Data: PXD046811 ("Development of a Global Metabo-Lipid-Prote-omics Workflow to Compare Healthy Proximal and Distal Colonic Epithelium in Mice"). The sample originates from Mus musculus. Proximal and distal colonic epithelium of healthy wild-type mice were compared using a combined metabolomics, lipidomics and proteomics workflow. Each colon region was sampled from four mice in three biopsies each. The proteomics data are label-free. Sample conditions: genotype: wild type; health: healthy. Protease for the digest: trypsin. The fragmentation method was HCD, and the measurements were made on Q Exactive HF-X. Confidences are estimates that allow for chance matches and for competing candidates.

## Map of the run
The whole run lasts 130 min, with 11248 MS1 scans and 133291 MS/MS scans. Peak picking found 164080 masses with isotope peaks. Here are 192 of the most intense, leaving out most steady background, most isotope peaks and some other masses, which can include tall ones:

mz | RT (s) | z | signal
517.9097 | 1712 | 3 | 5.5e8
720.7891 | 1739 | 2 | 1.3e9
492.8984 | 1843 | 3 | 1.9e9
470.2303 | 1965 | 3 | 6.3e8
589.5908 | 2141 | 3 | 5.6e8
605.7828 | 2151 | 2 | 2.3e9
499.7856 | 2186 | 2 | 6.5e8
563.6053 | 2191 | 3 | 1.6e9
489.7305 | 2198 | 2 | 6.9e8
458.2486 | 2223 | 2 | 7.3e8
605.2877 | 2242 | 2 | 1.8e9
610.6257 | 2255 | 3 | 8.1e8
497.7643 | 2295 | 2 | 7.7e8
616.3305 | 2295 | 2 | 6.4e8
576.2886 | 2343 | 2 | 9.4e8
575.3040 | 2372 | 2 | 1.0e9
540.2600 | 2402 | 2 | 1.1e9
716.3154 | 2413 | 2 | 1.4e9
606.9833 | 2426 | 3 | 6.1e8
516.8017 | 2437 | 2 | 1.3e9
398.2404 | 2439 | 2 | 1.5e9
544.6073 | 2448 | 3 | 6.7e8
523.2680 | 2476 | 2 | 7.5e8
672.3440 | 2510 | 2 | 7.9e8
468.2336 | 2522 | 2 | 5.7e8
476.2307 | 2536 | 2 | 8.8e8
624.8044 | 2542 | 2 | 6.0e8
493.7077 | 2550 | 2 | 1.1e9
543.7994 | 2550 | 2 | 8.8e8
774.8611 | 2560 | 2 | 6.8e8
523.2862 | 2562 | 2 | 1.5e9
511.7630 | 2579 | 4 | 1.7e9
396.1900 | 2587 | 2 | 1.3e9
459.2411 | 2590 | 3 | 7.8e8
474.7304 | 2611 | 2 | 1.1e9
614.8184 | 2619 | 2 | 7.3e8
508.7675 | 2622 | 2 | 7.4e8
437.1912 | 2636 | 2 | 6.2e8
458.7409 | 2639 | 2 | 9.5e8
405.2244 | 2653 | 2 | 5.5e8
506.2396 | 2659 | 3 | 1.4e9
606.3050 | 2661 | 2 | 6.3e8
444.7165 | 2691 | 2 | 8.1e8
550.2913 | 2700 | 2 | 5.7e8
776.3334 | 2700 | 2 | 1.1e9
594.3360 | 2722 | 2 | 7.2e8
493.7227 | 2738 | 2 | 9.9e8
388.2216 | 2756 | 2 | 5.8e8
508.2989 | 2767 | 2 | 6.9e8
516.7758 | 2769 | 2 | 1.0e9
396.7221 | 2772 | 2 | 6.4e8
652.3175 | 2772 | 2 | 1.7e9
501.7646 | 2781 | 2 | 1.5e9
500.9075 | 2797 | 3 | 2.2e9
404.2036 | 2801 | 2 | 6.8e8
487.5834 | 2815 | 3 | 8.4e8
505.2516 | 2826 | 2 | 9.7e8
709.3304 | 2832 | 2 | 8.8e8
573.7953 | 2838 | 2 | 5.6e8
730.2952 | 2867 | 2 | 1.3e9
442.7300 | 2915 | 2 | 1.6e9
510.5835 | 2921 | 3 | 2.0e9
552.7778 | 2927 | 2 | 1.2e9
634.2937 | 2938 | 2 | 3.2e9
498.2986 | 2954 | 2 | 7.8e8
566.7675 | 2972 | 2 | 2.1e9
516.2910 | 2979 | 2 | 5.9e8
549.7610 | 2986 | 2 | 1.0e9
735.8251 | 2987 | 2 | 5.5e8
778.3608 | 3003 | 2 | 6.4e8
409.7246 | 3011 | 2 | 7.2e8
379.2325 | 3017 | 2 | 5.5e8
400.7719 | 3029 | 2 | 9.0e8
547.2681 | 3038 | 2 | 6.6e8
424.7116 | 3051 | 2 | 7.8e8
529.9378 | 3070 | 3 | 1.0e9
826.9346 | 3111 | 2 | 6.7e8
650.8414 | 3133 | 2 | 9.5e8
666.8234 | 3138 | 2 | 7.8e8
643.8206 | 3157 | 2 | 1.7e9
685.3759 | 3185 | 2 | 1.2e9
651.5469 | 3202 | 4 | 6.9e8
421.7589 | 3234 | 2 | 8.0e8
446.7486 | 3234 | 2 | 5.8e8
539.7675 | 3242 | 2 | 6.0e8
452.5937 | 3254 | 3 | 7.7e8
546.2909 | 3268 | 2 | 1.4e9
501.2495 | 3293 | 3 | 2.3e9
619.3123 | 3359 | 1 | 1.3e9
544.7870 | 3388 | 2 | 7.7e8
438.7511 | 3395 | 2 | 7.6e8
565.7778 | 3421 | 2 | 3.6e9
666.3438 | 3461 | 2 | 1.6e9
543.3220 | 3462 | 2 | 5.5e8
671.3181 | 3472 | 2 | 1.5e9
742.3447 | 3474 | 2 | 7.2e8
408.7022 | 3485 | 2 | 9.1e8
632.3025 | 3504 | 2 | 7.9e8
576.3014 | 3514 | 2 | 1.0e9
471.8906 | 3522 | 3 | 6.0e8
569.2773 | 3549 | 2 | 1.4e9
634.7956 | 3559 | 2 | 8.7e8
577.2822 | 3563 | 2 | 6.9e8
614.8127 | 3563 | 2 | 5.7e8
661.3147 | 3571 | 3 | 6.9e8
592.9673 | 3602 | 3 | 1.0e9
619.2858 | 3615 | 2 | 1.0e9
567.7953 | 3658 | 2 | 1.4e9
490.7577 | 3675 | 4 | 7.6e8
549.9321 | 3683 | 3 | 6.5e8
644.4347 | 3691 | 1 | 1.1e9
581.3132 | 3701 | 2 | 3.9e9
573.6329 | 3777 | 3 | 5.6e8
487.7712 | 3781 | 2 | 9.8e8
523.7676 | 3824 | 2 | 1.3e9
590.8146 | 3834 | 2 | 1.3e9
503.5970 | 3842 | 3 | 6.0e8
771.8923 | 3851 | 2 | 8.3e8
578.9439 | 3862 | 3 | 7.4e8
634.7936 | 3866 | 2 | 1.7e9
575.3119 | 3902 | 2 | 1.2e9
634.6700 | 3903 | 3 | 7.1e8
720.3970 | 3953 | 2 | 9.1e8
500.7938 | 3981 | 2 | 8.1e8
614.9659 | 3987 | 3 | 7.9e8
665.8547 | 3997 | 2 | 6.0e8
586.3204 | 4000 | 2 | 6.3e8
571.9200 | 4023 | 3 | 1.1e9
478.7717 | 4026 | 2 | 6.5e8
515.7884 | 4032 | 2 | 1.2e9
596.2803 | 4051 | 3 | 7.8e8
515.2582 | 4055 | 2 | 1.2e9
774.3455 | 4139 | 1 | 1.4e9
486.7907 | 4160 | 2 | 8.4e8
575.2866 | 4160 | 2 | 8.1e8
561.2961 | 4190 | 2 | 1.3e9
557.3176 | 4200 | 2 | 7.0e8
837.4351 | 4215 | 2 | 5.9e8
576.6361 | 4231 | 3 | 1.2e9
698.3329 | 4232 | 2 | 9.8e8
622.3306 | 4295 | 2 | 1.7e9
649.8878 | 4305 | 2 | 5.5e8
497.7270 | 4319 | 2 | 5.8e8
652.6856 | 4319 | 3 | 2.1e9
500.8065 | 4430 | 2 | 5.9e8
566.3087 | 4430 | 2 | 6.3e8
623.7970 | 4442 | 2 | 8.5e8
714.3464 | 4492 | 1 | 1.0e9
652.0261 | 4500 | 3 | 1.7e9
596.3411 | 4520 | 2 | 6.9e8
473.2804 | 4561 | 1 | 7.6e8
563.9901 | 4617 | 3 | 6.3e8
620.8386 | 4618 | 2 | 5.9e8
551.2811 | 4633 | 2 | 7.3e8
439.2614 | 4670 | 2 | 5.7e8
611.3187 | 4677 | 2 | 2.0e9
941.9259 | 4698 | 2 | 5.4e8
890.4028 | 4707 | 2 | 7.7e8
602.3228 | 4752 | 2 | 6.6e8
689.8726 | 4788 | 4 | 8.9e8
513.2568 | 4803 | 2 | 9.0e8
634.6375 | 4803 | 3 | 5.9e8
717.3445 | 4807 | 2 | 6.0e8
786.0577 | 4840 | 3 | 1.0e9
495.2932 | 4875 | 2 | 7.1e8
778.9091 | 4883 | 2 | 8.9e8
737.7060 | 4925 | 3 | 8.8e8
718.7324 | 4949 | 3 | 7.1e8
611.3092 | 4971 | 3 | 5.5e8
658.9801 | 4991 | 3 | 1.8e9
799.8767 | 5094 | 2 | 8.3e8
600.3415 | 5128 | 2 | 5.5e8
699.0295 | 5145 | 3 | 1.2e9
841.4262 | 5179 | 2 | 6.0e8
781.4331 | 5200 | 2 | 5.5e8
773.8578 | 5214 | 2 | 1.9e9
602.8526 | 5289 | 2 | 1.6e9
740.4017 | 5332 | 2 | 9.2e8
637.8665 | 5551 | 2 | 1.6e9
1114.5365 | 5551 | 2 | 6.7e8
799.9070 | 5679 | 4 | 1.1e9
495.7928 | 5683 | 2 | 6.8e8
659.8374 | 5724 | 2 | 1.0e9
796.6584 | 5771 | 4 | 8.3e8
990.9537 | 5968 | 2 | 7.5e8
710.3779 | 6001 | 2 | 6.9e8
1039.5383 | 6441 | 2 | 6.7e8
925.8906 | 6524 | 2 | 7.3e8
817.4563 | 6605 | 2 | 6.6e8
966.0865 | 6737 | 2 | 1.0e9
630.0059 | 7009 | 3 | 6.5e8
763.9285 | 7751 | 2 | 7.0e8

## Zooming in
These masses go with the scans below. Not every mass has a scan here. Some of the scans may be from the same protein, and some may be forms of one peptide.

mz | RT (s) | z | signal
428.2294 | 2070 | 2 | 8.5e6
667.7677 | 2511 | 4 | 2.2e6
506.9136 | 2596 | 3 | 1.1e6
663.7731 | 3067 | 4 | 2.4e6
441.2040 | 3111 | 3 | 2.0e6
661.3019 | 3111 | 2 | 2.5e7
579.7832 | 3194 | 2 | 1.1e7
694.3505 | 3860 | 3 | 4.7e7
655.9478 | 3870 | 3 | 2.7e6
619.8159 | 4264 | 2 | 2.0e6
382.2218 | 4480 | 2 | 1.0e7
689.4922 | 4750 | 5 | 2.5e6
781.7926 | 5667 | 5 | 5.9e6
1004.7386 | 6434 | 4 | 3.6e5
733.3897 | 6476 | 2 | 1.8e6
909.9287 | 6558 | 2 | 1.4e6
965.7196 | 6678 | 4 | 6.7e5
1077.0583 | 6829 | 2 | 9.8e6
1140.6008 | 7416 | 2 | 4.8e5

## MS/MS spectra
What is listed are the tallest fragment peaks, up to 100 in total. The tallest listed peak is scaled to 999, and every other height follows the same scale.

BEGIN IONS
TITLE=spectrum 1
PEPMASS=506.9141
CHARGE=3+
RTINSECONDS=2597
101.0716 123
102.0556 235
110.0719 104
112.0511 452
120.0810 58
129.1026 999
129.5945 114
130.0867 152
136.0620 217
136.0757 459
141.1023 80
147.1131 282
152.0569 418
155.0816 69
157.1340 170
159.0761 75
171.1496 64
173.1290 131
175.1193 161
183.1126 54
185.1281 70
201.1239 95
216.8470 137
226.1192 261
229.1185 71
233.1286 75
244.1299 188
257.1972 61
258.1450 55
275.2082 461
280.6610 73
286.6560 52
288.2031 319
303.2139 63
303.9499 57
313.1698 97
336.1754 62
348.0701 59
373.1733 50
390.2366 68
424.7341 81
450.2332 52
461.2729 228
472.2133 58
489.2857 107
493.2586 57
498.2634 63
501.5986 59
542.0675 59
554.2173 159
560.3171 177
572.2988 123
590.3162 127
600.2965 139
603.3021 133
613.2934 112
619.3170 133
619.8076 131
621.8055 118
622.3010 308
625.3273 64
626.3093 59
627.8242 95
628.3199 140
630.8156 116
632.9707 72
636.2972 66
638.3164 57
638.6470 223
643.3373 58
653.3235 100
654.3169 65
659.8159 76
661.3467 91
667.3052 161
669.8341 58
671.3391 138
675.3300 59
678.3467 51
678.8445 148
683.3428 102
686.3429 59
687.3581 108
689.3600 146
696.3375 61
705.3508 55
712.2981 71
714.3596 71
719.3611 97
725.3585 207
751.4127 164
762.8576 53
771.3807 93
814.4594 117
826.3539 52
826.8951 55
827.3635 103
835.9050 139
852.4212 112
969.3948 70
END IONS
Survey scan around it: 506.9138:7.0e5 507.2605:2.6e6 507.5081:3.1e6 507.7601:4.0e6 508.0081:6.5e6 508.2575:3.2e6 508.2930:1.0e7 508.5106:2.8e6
Peptide: QDAQE[Dehydrated]LYEAGEKR (tentative); alternatively QD[Dehydrated]AQELYEAGEKR (doubtful); alternatively QDAQELYE[Dehydrated]AGEKR (doubtful)
Ion assignments (top candidate):
- y1, 175.12
- y2, 303.21
- y4, 489.29
- y5, 560.32
- y5++, 280.66
- y6, 689.36
- y7, 852.42
- y11++, 638.32
- b5, 554.22
- b6, 667.31
- y6-H2O, 671.34
- y6-H2O++, 336.18
- a1, 101.07
- imm. E, 102.06
- imm. Y, 136.08

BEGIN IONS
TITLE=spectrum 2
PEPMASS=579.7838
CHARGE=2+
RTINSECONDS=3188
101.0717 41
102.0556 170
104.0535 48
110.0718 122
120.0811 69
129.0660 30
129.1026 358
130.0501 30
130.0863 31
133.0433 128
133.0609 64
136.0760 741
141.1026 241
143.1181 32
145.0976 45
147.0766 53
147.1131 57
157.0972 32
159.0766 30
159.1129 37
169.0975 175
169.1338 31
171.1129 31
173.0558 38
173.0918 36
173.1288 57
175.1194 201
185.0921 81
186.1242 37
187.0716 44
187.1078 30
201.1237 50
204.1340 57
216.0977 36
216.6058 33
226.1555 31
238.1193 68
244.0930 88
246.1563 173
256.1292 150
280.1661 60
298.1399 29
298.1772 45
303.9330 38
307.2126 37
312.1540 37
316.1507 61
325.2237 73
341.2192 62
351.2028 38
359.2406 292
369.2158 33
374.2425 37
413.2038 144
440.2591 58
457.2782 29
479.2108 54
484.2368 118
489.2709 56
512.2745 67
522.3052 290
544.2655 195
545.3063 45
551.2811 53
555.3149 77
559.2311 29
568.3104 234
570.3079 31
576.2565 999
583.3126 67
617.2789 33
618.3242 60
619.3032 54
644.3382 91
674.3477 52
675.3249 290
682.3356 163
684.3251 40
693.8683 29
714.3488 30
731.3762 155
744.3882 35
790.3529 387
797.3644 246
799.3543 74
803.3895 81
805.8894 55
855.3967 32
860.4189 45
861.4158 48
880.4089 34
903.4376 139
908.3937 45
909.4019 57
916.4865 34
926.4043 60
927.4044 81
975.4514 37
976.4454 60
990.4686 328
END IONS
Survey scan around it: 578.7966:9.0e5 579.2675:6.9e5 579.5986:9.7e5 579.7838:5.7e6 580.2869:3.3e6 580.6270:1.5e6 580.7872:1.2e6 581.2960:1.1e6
Peptide: APSLDVPGC[Carbamidomethyl]SR (confident)
Ion assignments:
- y1, 175.12
- y5, 576.26
- y6, 675.32
- y7, 790.35
- y8, 903.44
- y9, 990.47
- y10++, 544.27
- b2, 169.10
- b3, 256.13
- b4, 369.22
- b5, 484.24
- b6, 583.31
- y5-NH3, 559.23
- b3-H2O, 238.12
- b4-H2O, 351.20
- a2, 141.10
- a4, 341.22
- a6, 555.31
- internal PSL-H2O, 280.17
- internal SLD-H2O, 298.14
- internal PSL, 298.18
- internal DVP, 312.15
- internal SLD, 316.15
- internal PSLD, 413.20
- internal PSLDV, 512.27
- imm. C(cam), 133.04

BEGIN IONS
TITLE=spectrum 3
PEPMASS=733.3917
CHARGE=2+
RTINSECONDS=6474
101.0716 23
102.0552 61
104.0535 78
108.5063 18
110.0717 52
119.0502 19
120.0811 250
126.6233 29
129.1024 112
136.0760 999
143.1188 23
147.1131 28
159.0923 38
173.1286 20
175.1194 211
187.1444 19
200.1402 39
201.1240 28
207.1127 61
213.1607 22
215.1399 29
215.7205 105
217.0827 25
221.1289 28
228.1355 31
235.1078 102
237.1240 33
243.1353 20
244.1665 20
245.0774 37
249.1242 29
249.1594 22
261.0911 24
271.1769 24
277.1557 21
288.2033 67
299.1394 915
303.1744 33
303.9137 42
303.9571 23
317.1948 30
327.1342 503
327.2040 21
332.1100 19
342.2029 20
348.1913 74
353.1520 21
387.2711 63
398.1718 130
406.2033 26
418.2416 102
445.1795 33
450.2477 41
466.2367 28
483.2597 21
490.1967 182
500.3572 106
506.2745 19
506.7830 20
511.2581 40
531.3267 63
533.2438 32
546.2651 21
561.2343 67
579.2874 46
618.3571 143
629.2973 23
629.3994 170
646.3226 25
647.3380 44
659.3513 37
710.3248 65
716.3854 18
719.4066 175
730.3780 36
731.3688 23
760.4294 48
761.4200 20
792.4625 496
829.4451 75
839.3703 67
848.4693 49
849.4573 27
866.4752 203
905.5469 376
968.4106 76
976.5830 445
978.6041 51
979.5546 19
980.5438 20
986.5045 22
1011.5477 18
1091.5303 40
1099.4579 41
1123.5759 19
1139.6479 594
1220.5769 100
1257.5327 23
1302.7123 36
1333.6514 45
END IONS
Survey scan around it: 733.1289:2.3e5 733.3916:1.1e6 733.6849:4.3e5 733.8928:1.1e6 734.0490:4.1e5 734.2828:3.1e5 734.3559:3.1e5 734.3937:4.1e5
Peptide: YYYALYELVIR (confident)
Ion assignments:
- y1, 175.12
- y2, 288.20
- y3, 387.27
- y4, 500.36
- y5, 629.40
- y6, 792.46
- y7, 905.55
- y8, 976.58
- y9, 1139.65
- y10, 1302.71
- b2, 327.13
- b3, 490.20
- b4, 561.23
- y2-NH3, 271.18
- a2, 299.14
- a4, 533.24
- internal YA-CO, 207.11
- internal LV, 213.16
- internal EL-CO, 215.14
- internal YA, 235.11
- internal EL, 243.14
- internal LY-CO, 249.16
- internal LY, 277.16
- internal ELV, 342.20
- internal YAL, 348.19
- internal YYA, 398.17
- internal YYAL, 511.26
- imm. E, 102.06
- imm. Y, 136.08

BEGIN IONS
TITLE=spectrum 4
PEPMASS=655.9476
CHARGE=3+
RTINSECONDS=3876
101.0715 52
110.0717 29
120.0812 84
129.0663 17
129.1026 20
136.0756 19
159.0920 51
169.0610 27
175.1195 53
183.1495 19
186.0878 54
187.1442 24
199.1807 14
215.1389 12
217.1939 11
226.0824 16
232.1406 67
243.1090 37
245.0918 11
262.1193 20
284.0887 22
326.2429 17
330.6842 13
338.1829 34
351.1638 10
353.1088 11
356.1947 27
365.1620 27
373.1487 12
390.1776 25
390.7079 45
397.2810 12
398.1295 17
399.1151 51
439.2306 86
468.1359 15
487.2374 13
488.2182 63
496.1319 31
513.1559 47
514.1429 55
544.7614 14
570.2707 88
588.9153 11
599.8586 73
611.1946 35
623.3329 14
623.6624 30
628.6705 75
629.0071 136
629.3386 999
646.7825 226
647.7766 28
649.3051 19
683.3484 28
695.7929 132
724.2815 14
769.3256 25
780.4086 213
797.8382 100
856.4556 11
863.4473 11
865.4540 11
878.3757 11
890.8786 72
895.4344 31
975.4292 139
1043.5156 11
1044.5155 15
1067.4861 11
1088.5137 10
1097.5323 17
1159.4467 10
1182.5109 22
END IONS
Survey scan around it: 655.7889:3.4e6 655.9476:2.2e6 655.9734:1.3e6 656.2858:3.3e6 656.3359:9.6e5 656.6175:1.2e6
Peptide: GQWGFPNC[Carbamidomethyl]RPC[Carbamidomethyl]VC[Carbamidomethyl]N[Deamidated]GR (leaning)
Ion assignments:
- y1, 175.12
- y2, 232.14
- y11++, 695.79
- y12++, 769.33
- y13++, 797.84
- y14++, 890.88
- b2, 186.09
- b2-NH3, 169.06
- imm. Q, 101.07
- imm. F, 120.08
- imm. W, 159.09

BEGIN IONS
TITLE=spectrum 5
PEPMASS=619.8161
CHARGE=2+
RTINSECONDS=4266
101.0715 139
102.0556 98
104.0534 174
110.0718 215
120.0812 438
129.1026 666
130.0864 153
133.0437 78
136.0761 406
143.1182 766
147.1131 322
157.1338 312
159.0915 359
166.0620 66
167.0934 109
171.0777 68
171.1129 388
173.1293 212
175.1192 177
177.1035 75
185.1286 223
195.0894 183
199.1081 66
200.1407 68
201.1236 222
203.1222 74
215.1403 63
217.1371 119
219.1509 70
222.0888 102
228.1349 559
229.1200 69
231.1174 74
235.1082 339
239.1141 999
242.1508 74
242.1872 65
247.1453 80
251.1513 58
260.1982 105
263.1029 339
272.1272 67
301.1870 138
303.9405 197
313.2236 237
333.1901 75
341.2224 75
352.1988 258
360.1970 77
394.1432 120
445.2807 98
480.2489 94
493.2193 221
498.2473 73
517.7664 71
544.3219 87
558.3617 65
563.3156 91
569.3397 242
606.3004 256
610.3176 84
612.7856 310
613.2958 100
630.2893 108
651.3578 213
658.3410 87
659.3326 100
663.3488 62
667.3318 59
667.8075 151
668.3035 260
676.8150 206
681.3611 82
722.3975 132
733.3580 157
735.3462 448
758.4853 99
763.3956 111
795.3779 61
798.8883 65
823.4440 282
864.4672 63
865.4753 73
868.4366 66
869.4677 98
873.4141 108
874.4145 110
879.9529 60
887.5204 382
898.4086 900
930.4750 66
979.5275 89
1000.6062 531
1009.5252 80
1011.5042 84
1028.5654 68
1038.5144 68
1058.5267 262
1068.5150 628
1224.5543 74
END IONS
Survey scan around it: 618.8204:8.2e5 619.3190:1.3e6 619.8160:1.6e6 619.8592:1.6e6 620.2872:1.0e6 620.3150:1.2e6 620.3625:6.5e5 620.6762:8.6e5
Peptide: AVGLYELC[Carbamidomethyl]ASR (confident)
Ion assignments:
- y1, 175.12
- y3, 333.19
- y4, 493.22
- y5, 606.30
- y6, 735.35
- y7, 898.41
- y9, 1068.52
- b2, 171.11
- b3, 228.13
- b4, 341.22
- a2, 143.12
- a3, 200.14
- a4, 313.22
- imm. E, 102.06
- imm. C(cam), 133.04
- imm. Y, 136.08
Likely co-fragmented peptide: THIETVINALK [z=2] - y1 147.11, b2 239.11, y2 260.20, b3 352.20, y4 445.28, y5 558.36, b6 681.36, y8 887.52, b9 979.53, y9 1000.61

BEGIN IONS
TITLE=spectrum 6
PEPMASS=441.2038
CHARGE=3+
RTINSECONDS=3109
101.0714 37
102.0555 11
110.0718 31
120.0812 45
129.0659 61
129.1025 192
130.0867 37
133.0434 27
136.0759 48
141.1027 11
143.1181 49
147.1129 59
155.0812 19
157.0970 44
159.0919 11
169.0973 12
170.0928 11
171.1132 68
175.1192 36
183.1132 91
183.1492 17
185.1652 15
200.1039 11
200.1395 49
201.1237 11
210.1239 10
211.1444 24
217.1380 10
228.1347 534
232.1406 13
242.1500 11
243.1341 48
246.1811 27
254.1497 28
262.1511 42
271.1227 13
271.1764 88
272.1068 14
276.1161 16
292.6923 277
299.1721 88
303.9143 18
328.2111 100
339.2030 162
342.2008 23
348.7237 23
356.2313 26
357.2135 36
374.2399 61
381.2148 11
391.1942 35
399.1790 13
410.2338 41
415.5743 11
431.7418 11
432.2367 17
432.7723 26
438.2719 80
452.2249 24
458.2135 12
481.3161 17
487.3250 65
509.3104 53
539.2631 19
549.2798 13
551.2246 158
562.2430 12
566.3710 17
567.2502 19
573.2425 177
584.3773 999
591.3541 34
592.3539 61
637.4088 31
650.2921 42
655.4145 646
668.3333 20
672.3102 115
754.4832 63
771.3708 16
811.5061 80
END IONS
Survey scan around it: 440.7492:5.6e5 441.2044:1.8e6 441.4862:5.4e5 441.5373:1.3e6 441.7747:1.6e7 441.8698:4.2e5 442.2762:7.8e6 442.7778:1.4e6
Peptide: RWDDVVC[Carbamidomethyl]ESR (fairly confident)
Ion assignments:
- y1, 175.12
- y2, 262.15
- y3, 391.19
- y4, 551.22
- y4++, 276.12
- y5, 650.29
- b3, 458.21
- b4, 573.24
- b5, 672.31
- imm. E, 102.06
- imm. C(cam), 133.04
- imm. W, 159.09
Likely co-fragmented peptide: AGVAPLQVK [z=2] - b2 129.07, y1 147.11, b3 228.13, y2 246.18, b4 299.17, y3 374.24, y4 487.33, b6 509.31, y5 584.38, y6 655.41, y7 754.48, y8 811.51

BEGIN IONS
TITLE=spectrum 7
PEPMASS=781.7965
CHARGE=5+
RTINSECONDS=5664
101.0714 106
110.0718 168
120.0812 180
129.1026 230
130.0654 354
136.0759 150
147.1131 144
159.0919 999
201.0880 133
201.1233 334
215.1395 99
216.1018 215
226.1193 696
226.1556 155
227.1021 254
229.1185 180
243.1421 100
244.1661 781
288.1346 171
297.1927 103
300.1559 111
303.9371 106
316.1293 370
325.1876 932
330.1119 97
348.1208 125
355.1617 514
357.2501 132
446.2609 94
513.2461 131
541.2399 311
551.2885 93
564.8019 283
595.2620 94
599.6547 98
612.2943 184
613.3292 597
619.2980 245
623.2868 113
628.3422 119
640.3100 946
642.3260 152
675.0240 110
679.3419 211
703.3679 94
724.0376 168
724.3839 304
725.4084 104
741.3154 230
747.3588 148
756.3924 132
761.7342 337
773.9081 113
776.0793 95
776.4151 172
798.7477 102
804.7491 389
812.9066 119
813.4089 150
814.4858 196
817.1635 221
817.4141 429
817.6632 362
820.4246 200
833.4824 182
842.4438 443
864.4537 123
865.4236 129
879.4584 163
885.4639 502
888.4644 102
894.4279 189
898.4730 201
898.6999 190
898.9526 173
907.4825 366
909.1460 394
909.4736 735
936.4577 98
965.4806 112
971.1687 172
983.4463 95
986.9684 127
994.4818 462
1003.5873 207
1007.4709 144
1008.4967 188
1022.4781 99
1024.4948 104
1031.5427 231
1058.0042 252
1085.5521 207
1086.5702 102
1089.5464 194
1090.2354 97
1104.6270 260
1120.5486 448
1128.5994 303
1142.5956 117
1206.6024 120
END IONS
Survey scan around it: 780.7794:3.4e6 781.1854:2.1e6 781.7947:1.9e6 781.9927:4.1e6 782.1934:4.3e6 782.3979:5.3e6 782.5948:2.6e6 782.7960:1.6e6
Peptide: WEPQVPEQWAELELM[Oxidation]VQRPGPVSAHSPC[Carbamidomethyl]GHVLPK (fairly confident)
Ion assignments:
- y1, 147.11
- y2, 244.17
- y3, 357.25
- y5++, 297.19
- y8, 907.48
- y16++, 820.42
- y17++, 898.47
- y19+++, 675.02
- y20++, 1085.55
- y20+++, 724.04
- y21+++, 761.73
- y22+++, 804.75
- y23+++, 842.44
- y24+++, 885.46
- y26+++, 971.17
- b2, 316.13
- b4, 541.24
- b5, 640.31
- y1-H2O, 129.10
- y2-H2O, 226.16
- b5-NH3, 623.29
- a2, 288.13
- a4, 513.25
- internal PQV, 325.19
- internal EPQ, 355.16
- internal PQVPEQ, 679.34
- imm. Q, 101.07
- imm. H, 110.07
- imm. W, 159.09

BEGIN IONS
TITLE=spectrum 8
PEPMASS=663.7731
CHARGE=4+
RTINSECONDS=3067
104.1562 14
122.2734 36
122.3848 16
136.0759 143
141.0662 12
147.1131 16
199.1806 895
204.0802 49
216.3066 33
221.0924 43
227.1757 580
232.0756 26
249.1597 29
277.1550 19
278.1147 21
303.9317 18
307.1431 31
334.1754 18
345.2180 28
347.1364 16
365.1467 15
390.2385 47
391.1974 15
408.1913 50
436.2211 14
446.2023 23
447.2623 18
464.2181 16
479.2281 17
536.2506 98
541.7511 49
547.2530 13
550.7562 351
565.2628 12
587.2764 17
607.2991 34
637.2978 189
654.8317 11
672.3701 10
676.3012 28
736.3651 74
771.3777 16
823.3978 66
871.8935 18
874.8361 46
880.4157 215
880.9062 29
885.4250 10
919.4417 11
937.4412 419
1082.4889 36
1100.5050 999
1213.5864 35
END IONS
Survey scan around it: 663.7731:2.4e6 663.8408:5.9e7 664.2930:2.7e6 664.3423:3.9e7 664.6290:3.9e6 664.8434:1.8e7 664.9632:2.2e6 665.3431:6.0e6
Peptide: DMRDPAVC[Carbamidomethyl]RPC[Carbamidomethyl]DC[Carbamidomethyl]DPMGSQDGGR (tentative)
Ion assignments:
- y7, 676.30
- b14++, 874.84
Likely co-fragmented peptide: IIYGGSVTGATC[Carbamidomethyl]K [z=2] - y1 147.11, b2 227.18, y2 307.14, b3 390.24, y3 408.19, b4 447.26, y4 479.23, y5 536.25, y6 637.30, y7 736.37, y8 823.40, y9 880.42, y10 937.44, y11 1100.51, y12 1213.59

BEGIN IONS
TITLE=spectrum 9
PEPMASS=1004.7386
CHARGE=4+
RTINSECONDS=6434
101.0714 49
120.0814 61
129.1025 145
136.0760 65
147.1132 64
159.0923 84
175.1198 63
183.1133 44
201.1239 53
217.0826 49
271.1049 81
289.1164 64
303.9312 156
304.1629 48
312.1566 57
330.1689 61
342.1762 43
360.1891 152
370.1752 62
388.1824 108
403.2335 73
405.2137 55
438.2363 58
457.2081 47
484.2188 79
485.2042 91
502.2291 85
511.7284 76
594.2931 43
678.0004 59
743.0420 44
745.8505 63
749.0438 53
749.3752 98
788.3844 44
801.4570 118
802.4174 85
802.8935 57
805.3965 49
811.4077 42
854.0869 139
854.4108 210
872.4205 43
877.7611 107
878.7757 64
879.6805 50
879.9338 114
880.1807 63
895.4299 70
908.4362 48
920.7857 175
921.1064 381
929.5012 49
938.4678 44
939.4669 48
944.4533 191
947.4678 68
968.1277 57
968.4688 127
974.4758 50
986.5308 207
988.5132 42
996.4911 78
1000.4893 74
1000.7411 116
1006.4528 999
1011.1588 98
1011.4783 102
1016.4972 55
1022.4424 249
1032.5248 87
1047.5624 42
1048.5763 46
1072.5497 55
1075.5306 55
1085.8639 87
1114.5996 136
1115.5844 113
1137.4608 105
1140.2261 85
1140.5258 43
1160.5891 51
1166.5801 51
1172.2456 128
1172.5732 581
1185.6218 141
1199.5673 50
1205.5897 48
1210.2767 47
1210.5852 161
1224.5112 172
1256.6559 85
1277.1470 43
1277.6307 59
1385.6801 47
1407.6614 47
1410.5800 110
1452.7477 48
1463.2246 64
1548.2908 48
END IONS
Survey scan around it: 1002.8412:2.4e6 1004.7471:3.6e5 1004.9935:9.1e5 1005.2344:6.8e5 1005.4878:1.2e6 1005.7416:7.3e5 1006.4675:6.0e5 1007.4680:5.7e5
Peptide: RC[Carbamidomethyl]EQVQPGYFRPFLDHLTWEAEAAQGQGLEVVER (fairly confident)
Ion assignments:
- y1, 175.12
- y2, 304.16
- y3, 403.23
- y7, 801.46
- y8, 929.50
- y9, 986.53
- y10, 1114.60
- y11, 1185.62
- y12, 1256.66
- y13, 1385.68
- b15++, 947.47
- b17++, 1072.55
- b18+++, 749.04
- b20+++, 854.09
- b21+++, 877.76
- b22+++, 920.79
- b23+++, 944.45
- b24+++, 968.13
- b30+++, 1172.25
- b15-H2O++, 938.47
- b23-NH3++, 1407.66
- prec-NH3++++, 1000.49
- imm. Q, 101.07
- imm. F, 120.08
- imm. Y, 136.08
- imm. W, 159.09
- b18+++ iso1, 749.38
- b24+++ iso1, 968.47
- prec-NH3++++ iso1, 1000.74
Likely co-fragmented peptide: FKEPPAFGPMC[Carbamidomethyl]DLLWSDPSEDFGNEK [z=3] - y1 147.11, b3 405.21, y5 594.29, y9 1022.44, y11 1224.51, y12 1410.58

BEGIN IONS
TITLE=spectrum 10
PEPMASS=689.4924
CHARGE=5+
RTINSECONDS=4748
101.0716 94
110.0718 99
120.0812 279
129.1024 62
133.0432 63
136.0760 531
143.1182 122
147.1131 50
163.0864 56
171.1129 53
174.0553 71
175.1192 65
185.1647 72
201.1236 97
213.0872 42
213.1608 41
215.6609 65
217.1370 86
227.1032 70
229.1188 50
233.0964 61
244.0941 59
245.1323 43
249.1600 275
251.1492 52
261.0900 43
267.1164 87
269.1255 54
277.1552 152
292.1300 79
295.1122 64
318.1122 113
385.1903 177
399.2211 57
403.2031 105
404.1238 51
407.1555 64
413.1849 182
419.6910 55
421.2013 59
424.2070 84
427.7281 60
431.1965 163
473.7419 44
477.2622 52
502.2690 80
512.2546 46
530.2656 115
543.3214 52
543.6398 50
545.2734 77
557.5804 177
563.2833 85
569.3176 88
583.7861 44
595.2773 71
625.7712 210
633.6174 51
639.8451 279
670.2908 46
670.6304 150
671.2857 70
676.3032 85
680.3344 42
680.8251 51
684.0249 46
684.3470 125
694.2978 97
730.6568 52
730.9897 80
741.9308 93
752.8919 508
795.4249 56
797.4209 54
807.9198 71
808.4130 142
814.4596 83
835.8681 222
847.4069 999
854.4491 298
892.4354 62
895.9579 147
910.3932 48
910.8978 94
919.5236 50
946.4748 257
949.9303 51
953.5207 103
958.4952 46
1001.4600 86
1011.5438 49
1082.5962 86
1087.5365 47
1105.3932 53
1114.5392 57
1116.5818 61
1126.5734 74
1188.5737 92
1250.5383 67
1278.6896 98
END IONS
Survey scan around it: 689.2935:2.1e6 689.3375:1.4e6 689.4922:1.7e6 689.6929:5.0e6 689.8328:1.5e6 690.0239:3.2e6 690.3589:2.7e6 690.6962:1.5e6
Peptide: GLNC[Carbamidomethyl]EQC[Carbamidomethyl]QDFYQDLPWHPAEDGHTHAC[Carbamidomethyl]R selected as M+2 (fairly confident)
Ion assignments:
- y1, 175.12
- y7++, 419.69
- y11, 1250.54
- y11++, 625.77
- y12++, 694.30
- y14++, 835.87
- y14+++, 557.58
- y15+++, 595.28
- y16++, 949.93
- y16+++, 633.62
- y17+++, 676.30
- y18+++, 730.66
- b2, 171.11
- a2, 143.12
- internal NC[Carbamidomethyl]E, 404.12
- internal YQD, 407.16
- internal PWH, 421.20
- internal DLPW, 512.25
- imm. Q, 101.07
- imm. H, 110.07
- imm. F, 120.08
- imm. C(cam), 133.04
- imm. Y, 136.08
- y18+++ iso1, 730.99

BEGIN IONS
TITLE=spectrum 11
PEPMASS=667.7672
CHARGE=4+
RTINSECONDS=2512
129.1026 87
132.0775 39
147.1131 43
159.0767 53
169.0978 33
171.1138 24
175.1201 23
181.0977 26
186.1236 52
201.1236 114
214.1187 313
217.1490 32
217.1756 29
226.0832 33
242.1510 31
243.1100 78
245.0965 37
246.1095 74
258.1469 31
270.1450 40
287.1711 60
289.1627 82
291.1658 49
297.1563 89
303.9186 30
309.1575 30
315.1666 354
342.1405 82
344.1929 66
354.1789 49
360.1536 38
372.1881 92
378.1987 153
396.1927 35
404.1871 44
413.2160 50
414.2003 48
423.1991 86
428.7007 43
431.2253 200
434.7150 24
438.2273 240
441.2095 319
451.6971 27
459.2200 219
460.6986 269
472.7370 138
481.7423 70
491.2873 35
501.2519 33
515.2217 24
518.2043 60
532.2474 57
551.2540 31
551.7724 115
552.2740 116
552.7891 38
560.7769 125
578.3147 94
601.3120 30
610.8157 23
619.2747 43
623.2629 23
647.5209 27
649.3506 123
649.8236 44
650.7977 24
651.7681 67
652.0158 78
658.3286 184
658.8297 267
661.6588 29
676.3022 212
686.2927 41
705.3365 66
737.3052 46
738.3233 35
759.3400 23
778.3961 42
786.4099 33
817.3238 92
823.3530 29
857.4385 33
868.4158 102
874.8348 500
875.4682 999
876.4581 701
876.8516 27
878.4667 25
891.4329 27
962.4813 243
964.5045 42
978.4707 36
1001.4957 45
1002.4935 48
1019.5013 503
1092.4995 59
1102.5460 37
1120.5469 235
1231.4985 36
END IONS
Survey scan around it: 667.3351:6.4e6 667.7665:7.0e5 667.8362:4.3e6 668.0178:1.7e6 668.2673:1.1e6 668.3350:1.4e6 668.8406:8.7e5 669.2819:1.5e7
Peptide: DMRDPAVC[Carbamidomethyl]RPC[Carbamidomethyl]DC[Carbamidomethyl]DPM[Oxidation]GSQDGGR (confident)
Ion assignments:
- y1, 175.12
- y3, 289.16
- y4, 404.19
- y5, 532.25
- y6, 619.27
- y7, 676.30
- y9++, 460.70
- b4, 518.20
- b6, 686.29
- b9++, 551.25
- b12++, 737.31
- b13++, 817.32
- b14++, 874.83
- y5-NH3, 515.22
- y8-CH4SO, 759.34
- y9-CH4SO++, 428.70
- y9-H2O++, 451.70
- prec-CH4SO++++, 651.77
- prec-CH4SO++++ iso1, 652.02

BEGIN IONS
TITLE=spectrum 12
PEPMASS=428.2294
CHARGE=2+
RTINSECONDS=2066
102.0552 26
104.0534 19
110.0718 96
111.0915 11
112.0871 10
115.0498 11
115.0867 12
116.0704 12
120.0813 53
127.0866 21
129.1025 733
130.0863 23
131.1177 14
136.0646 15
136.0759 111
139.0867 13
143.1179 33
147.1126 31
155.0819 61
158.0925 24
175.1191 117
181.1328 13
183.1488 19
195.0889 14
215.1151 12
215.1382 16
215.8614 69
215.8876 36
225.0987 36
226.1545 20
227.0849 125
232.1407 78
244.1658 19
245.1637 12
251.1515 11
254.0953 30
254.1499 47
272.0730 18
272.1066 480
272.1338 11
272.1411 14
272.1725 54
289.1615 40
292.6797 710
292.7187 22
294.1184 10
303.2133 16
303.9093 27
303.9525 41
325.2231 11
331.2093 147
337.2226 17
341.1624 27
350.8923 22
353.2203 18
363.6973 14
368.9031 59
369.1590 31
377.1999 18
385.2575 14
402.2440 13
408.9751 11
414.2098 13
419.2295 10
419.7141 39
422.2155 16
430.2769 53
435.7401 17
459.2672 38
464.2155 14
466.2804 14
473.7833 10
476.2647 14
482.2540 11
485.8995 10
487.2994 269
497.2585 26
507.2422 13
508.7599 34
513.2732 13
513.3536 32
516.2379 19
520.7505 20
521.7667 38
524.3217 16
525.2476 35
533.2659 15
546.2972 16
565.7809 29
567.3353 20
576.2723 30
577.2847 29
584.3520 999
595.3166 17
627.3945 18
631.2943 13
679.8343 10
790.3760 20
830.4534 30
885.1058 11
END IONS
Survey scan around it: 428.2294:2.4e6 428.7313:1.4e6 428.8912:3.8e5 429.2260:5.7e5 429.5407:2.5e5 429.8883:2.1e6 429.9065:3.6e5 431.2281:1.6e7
Peptide: C[Pyro-carbamidomethyl]KPGVVGR (leaning)
Ion assignments:
- y1, 175.12
- y2, 232.14
- y3, 331.21
- y4, 430.28
- y5, 487.30
- y6, 584.35
- y6++, 292.68
- b2, 272.11
- b3, 369.16
- b5, 525.25
- y1-NH3, 158.09
- y2-NH3, 215.12
- b2-H2O, 254.10
- b5-H2O, 507.24
- a3, 341.16
- a5, 497.26
- prec-NH3++, 419.71
- internal PG-CO, 127.09
- internal PG, 155.08
- internal KP, 226.15
- internal PGV, 254.15
- internal PGVV, 353.22
- imm. R-NH3, 112.09

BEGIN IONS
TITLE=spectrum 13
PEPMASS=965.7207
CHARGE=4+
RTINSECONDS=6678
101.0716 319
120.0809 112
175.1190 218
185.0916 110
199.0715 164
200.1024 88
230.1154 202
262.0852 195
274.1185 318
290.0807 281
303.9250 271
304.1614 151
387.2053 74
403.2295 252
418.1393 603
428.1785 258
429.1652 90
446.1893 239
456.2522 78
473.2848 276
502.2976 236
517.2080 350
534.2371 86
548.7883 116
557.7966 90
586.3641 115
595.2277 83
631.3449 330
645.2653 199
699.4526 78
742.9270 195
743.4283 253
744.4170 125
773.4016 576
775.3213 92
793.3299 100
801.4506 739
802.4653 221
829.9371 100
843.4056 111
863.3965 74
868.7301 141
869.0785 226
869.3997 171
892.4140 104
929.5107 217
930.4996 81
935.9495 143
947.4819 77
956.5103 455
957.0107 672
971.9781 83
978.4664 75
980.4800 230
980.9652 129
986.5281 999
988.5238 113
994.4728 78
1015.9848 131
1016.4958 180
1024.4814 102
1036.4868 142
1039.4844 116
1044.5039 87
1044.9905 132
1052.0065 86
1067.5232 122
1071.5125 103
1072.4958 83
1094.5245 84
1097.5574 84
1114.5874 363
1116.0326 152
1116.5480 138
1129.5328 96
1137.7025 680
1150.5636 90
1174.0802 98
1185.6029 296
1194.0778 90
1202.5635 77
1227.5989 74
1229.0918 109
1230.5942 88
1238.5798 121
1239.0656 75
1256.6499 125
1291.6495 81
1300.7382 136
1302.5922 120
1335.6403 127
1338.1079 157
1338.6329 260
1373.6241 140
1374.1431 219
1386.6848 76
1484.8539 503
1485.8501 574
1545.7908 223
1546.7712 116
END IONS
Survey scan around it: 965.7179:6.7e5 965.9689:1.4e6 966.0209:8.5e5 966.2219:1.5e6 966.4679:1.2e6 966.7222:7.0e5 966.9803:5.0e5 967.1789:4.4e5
Compared with scan 9, this peptide measures about 156.07 Da lighter. The peaks in common include scan 9's y2, y3, y7, y8, y9, y10, y11 and y12. Shifted by that mass, divided by the ion's charge: that scan's b23+++ to 892.41 (b22+++ here).
Peptide: C[Carbamidomethyl]EQVQPGYFRPFLDHLTWEAEAAQGQGLEVVER (confident)
Ion assignments:
- y1, 175.12
- y2, 304.16
- y3, 403.23
- y4, 502.30
- y5, 631.34
- y6, 744.42
- y7, 801.45
- y8, 929.51
- y9, 986.53
- y10, 1114.59
- y10++, 557.80
- y11, 1185.60
- y12, 1256.65
- b2, 290.08
- b3, 418.14
- b4, 517.21
- b5, 645.27
- b14++, 869.40
- b16++, 994.47
- b17++, 1044.99
- b19++, 1202.56
- b21++, 1302.59
- b21+++, 868.73
- b22++, 1338.11
- b22+++, 892.41
- b23++, 1373.62
- b27+++, 1039.48
- y8-H2O++, 456.25
- y10-NH3, 1097.56
- y10-H2O++, 548.79
- b17-NH3++, 1036.49
- b18-NH3++, 1129.53
- b20-H2O++, 1229.09
- a2, 262.09
- imm. Q, 101.07
- imm. F, 120.08

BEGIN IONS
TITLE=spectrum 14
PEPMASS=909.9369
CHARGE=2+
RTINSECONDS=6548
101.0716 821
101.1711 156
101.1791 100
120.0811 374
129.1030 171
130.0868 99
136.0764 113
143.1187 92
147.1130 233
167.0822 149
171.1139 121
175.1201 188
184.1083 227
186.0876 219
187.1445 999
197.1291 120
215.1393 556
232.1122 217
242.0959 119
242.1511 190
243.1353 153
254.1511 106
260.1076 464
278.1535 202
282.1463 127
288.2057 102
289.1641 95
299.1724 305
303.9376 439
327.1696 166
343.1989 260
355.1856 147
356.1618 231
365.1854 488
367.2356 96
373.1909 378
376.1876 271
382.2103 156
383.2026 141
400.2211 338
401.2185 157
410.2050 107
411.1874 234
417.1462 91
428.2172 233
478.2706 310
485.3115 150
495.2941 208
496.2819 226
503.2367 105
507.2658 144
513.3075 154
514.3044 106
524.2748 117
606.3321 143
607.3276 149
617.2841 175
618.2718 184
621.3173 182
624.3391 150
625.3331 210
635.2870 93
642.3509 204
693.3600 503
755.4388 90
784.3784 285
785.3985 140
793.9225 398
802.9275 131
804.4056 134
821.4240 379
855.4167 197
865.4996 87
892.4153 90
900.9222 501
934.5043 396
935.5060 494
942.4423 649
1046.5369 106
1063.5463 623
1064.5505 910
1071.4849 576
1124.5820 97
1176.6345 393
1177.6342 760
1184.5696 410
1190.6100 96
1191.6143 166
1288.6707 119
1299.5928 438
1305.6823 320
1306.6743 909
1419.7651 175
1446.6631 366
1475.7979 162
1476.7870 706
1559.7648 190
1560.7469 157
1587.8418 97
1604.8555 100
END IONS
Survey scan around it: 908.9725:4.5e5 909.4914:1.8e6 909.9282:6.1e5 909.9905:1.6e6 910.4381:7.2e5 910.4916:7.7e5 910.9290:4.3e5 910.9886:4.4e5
Peptide: QMLFDLESAYNAFNR (fairly confident)
Ion assignments:
- y1, 175.12
- y2, 289.16
- y4, 507.27
- y5, 621.32
- y6, 784.38
- y7, 855.42
- y7++, 428.22
- y8, 942.44
- y9, 1071.48
- y10, 1184.57
- y11, 1299.59
- y12, 1446.66
- y13, 1559.76
- b2, 260.11
- b3, 373.19
- b5, 635.29
- b2-H2O, 242.10
- b3-H2O, 355.19
- b3-NH3, 356.16
- b4-NH3, 503.24
- b5-H2O, 617.28
- a1, 101.07
- a2, 232.11
- prec-H2O++, 900.92
- internal LFD, 376.19
- imm. F, 120.08
- imm. Y, 136.08
Likely co-fragmented peptide: TLQGLEIELQSQLSMK [z=2] - y1 147.11, b2 215.14, y2 278.15, b3 343.20, y3 365.19, b4 400.22, y4 478.27, b5 513.31, y5 606.33, b6 642.35, y6 693.36, y7 821.42, y8 934.50, y9 1063.55, y10 1176.63, y11 1305.68

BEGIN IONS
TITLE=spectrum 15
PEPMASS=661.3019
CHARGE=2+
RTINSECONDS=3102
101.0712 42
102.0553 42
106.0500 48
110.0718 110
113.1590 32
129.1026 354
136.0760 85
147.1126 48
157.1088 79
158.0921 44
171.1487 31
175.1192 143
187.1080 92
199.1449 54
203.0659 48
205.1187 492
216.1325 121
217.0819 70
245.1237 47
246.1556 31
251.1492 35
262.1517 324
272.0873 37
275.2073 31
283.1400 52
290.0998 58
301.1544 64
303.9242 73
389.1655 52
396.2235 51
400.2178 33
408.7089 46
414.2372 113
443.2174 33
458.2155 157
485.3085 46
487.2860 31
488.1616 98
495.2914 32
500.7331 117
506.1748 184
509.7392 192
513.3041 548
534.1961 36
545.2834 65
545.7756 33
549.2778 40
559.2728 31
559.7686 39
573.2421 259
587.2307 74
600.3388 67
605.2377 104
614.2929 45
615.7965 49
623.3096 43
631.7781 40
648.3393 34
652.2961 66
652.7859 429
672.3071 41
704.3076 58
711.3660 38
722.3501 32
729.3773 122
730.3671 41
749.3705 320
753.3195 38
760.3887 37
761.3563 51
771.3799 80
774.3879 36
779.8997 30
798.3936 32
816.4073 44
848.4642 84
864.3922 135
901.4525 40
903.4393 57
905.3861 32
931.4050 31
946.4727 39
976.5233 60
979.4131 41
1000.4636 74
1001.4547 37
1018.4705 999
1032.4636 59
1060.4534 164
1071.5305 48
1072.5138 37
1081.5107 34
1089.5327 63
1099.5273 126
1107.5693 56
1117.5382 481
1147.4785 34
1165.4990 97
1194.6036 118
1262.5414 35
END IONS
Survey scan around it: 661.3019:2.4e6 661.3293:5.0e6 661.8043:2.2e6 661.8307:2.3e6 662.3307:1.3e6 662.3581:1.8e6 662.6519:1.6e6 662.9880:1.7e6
Same neutral mass as scan 6, at another charge and at about the same time. The peaks in common include that scan's b3, b4, b5, y1 and y2.
Peptide: RWDDVVC[Carbamidomethyl]ESR (confident)
Ion assignments:
- y1, 175.12
- y2, 262.15
- y6, 749.37
- y7, 864.39
- y8, 979.41
- y9, 1165.50
- b3, 458.22
- b4, 573.24
- b5, 672.31
- b6, 771.38
- b7, 931.41
- b8, 1060.45
- b9, 1147.48
- y1-H2O, 157.11
- y1-NH3, 158.09
- y2-NH3, 245.12
- y4-NH3, 534.20
- a8, 1032.46
- prec-H2O++, 652.30
- prec-NH3++, 652.79
- imm. E, 102.06

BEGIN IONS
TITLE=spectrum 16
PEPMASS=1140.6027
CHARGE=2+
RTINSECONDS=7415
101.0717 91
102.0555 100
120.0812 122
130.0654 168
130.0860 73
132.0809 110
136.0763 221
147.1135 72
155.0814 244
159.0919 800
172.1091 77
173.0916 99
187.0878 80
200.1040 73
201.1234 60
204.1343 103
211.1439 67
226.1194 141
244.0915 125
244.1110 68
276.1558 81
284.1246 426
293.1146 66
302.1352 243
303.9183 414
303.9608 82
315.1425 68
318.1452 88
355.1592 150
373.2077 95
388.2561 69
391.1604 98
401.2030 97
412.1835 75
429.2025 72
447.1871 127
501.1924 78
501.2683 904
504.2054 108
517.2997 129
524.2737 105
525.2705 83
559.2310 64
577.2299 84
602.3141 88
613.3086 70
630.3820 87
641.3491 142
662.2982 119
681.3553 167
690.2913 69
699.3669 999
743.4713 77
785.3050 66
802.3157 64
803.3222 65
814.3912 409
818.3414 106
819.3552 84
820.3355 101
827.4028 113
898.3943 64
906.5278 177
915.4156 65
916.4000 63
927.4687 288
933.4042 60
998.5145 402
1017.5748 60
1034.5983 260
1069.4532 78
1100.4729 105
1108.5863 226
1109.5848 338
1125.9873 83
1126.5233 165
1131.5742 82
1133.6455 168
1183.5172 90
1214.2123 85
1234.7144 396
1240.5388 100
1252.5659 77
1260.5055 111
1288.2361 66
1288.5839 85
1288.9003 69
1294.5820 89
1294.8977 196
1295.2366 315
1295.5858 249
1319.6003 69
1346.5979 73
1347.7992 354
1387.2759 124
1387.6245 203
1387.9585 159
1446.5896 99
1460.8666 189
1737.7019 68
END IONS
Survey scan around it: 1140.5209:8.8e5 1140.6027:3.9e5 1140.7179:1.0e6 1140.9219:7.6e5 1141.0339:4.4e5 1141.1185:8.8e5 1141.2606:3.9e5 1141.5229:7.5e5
Peptide: TTGSTENEILTVQYLLEQIK (confident)
Ion assignments:
- y1, 147.11
- y3, 388.26
- y4, 517.30
- y5, 630.38
- y6, 743.47
- y7, 906.53
- y8, 1034.60
- y9, 1133.65
- y10, 1234.71
- y11, 1347.80
- y12, 1460.87
- b8, 820.34
- b9, 933.40
- y1-NH3, 130.09
- y8-NH3, 1017.57
- b6-H2O, 559.23
- b8-H2O, 802.32
- b9-H2O, 915.42
- b9-NH3, 916.40
- prec-H2O++, 1131.57
- imm. Q, 101.07
- imm. E, 102.06
- imm. Y, 136.08
- b8-H2O iso1, 803.32

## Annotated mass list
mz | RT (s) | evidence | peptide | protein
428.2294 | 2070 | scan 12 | C[Pyro-carbamidomethyl]KPGVVGR (uncertain) | Lamb2, if the peptide is right
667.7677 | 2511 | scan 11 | DMRDPAVC[Carbamidomethyl]RPC[Carbamidomethyl]DC[Carbamidomethyl]DPM[Oxidation]GSQDGGR | Lamb2
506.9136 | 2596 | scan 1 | QDAQE[Dehydrated]LYEAGEKR (only a guess) | Anxa4, if the peptide is right
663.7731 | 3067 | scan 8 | DMRDPAVC[Carbamidomethyl]RPC[Carbamidomethyl]DC[Carbamidomethyl]DPMGSQDGGR (uncertain) | Lamb2, if the peptide is right
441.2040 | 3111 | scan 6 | RWDDVVC[Carbamidomethyl]ESR | Lamb2
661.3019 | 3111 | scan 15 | RWDDVVC[Carbamidomethyl]ESR | Lamb2
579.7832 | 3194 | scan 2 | APSLDVPGC[Carbamidomethyl]SR | Lamb2
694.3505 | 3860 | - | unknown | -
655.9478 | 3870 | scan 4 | GQWGFPNC[Carbamidomethyl]RPC[Carbamidomethyl]VC[Carbamidomethyl]N[Deamidated]GR (uncertain) | Lamb2, if the peptide is right
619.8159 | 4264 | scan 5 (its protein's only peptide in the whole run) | AVGLYELC[Carbamidomethyl]ASR | Entpd6 (rests on one peptide)
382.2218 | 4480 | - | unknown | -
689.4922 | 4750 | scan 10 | GLNC[Carbamidomethyl]EQC[Carbamidomethyl]QDFYQDLPWHPAEDGHTHAC[Carbamidomethyl]R selected as M+2 | Lamb2
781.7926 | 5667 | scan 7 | WEPQVPEQWAELELM[Oxidation]VQRPGPVSAHSPC[Carbamidomethyl]GHVLPK | Lamb2
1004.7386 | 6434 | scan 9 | RC[Carbamidomethyl]EQVQPGYFRPFLDHLTWEAEAAQGQGLEVVER | Lamb2
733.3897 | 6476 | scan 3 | YYYALYELVIR | Lamb2
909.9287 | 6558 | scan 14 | QMLFDLESAYNAFNR | Vps28
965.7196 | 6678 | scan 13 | C[Carbamidomethyl]EQVQPGYFRPFLDHLTWEAEAAQGQGLEVVER | Lamb2
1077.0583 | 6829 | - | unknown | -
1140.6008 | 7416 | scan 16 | TTGSTENEILTVQYLLEQIK | Ermp1

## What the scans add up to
- Scans 2, 3, 6, 7, 9, 10, 11, 13 and 15: 8 peptides of Laminin subunit beta-2 (Lamb2, Q61292). These scans cover residues 37-47, 199-208, 273-283, 321-348, 403-425, 554-587 and 630-663 of its 1799 residues. Scans 4, 8 and 12 may belong here too.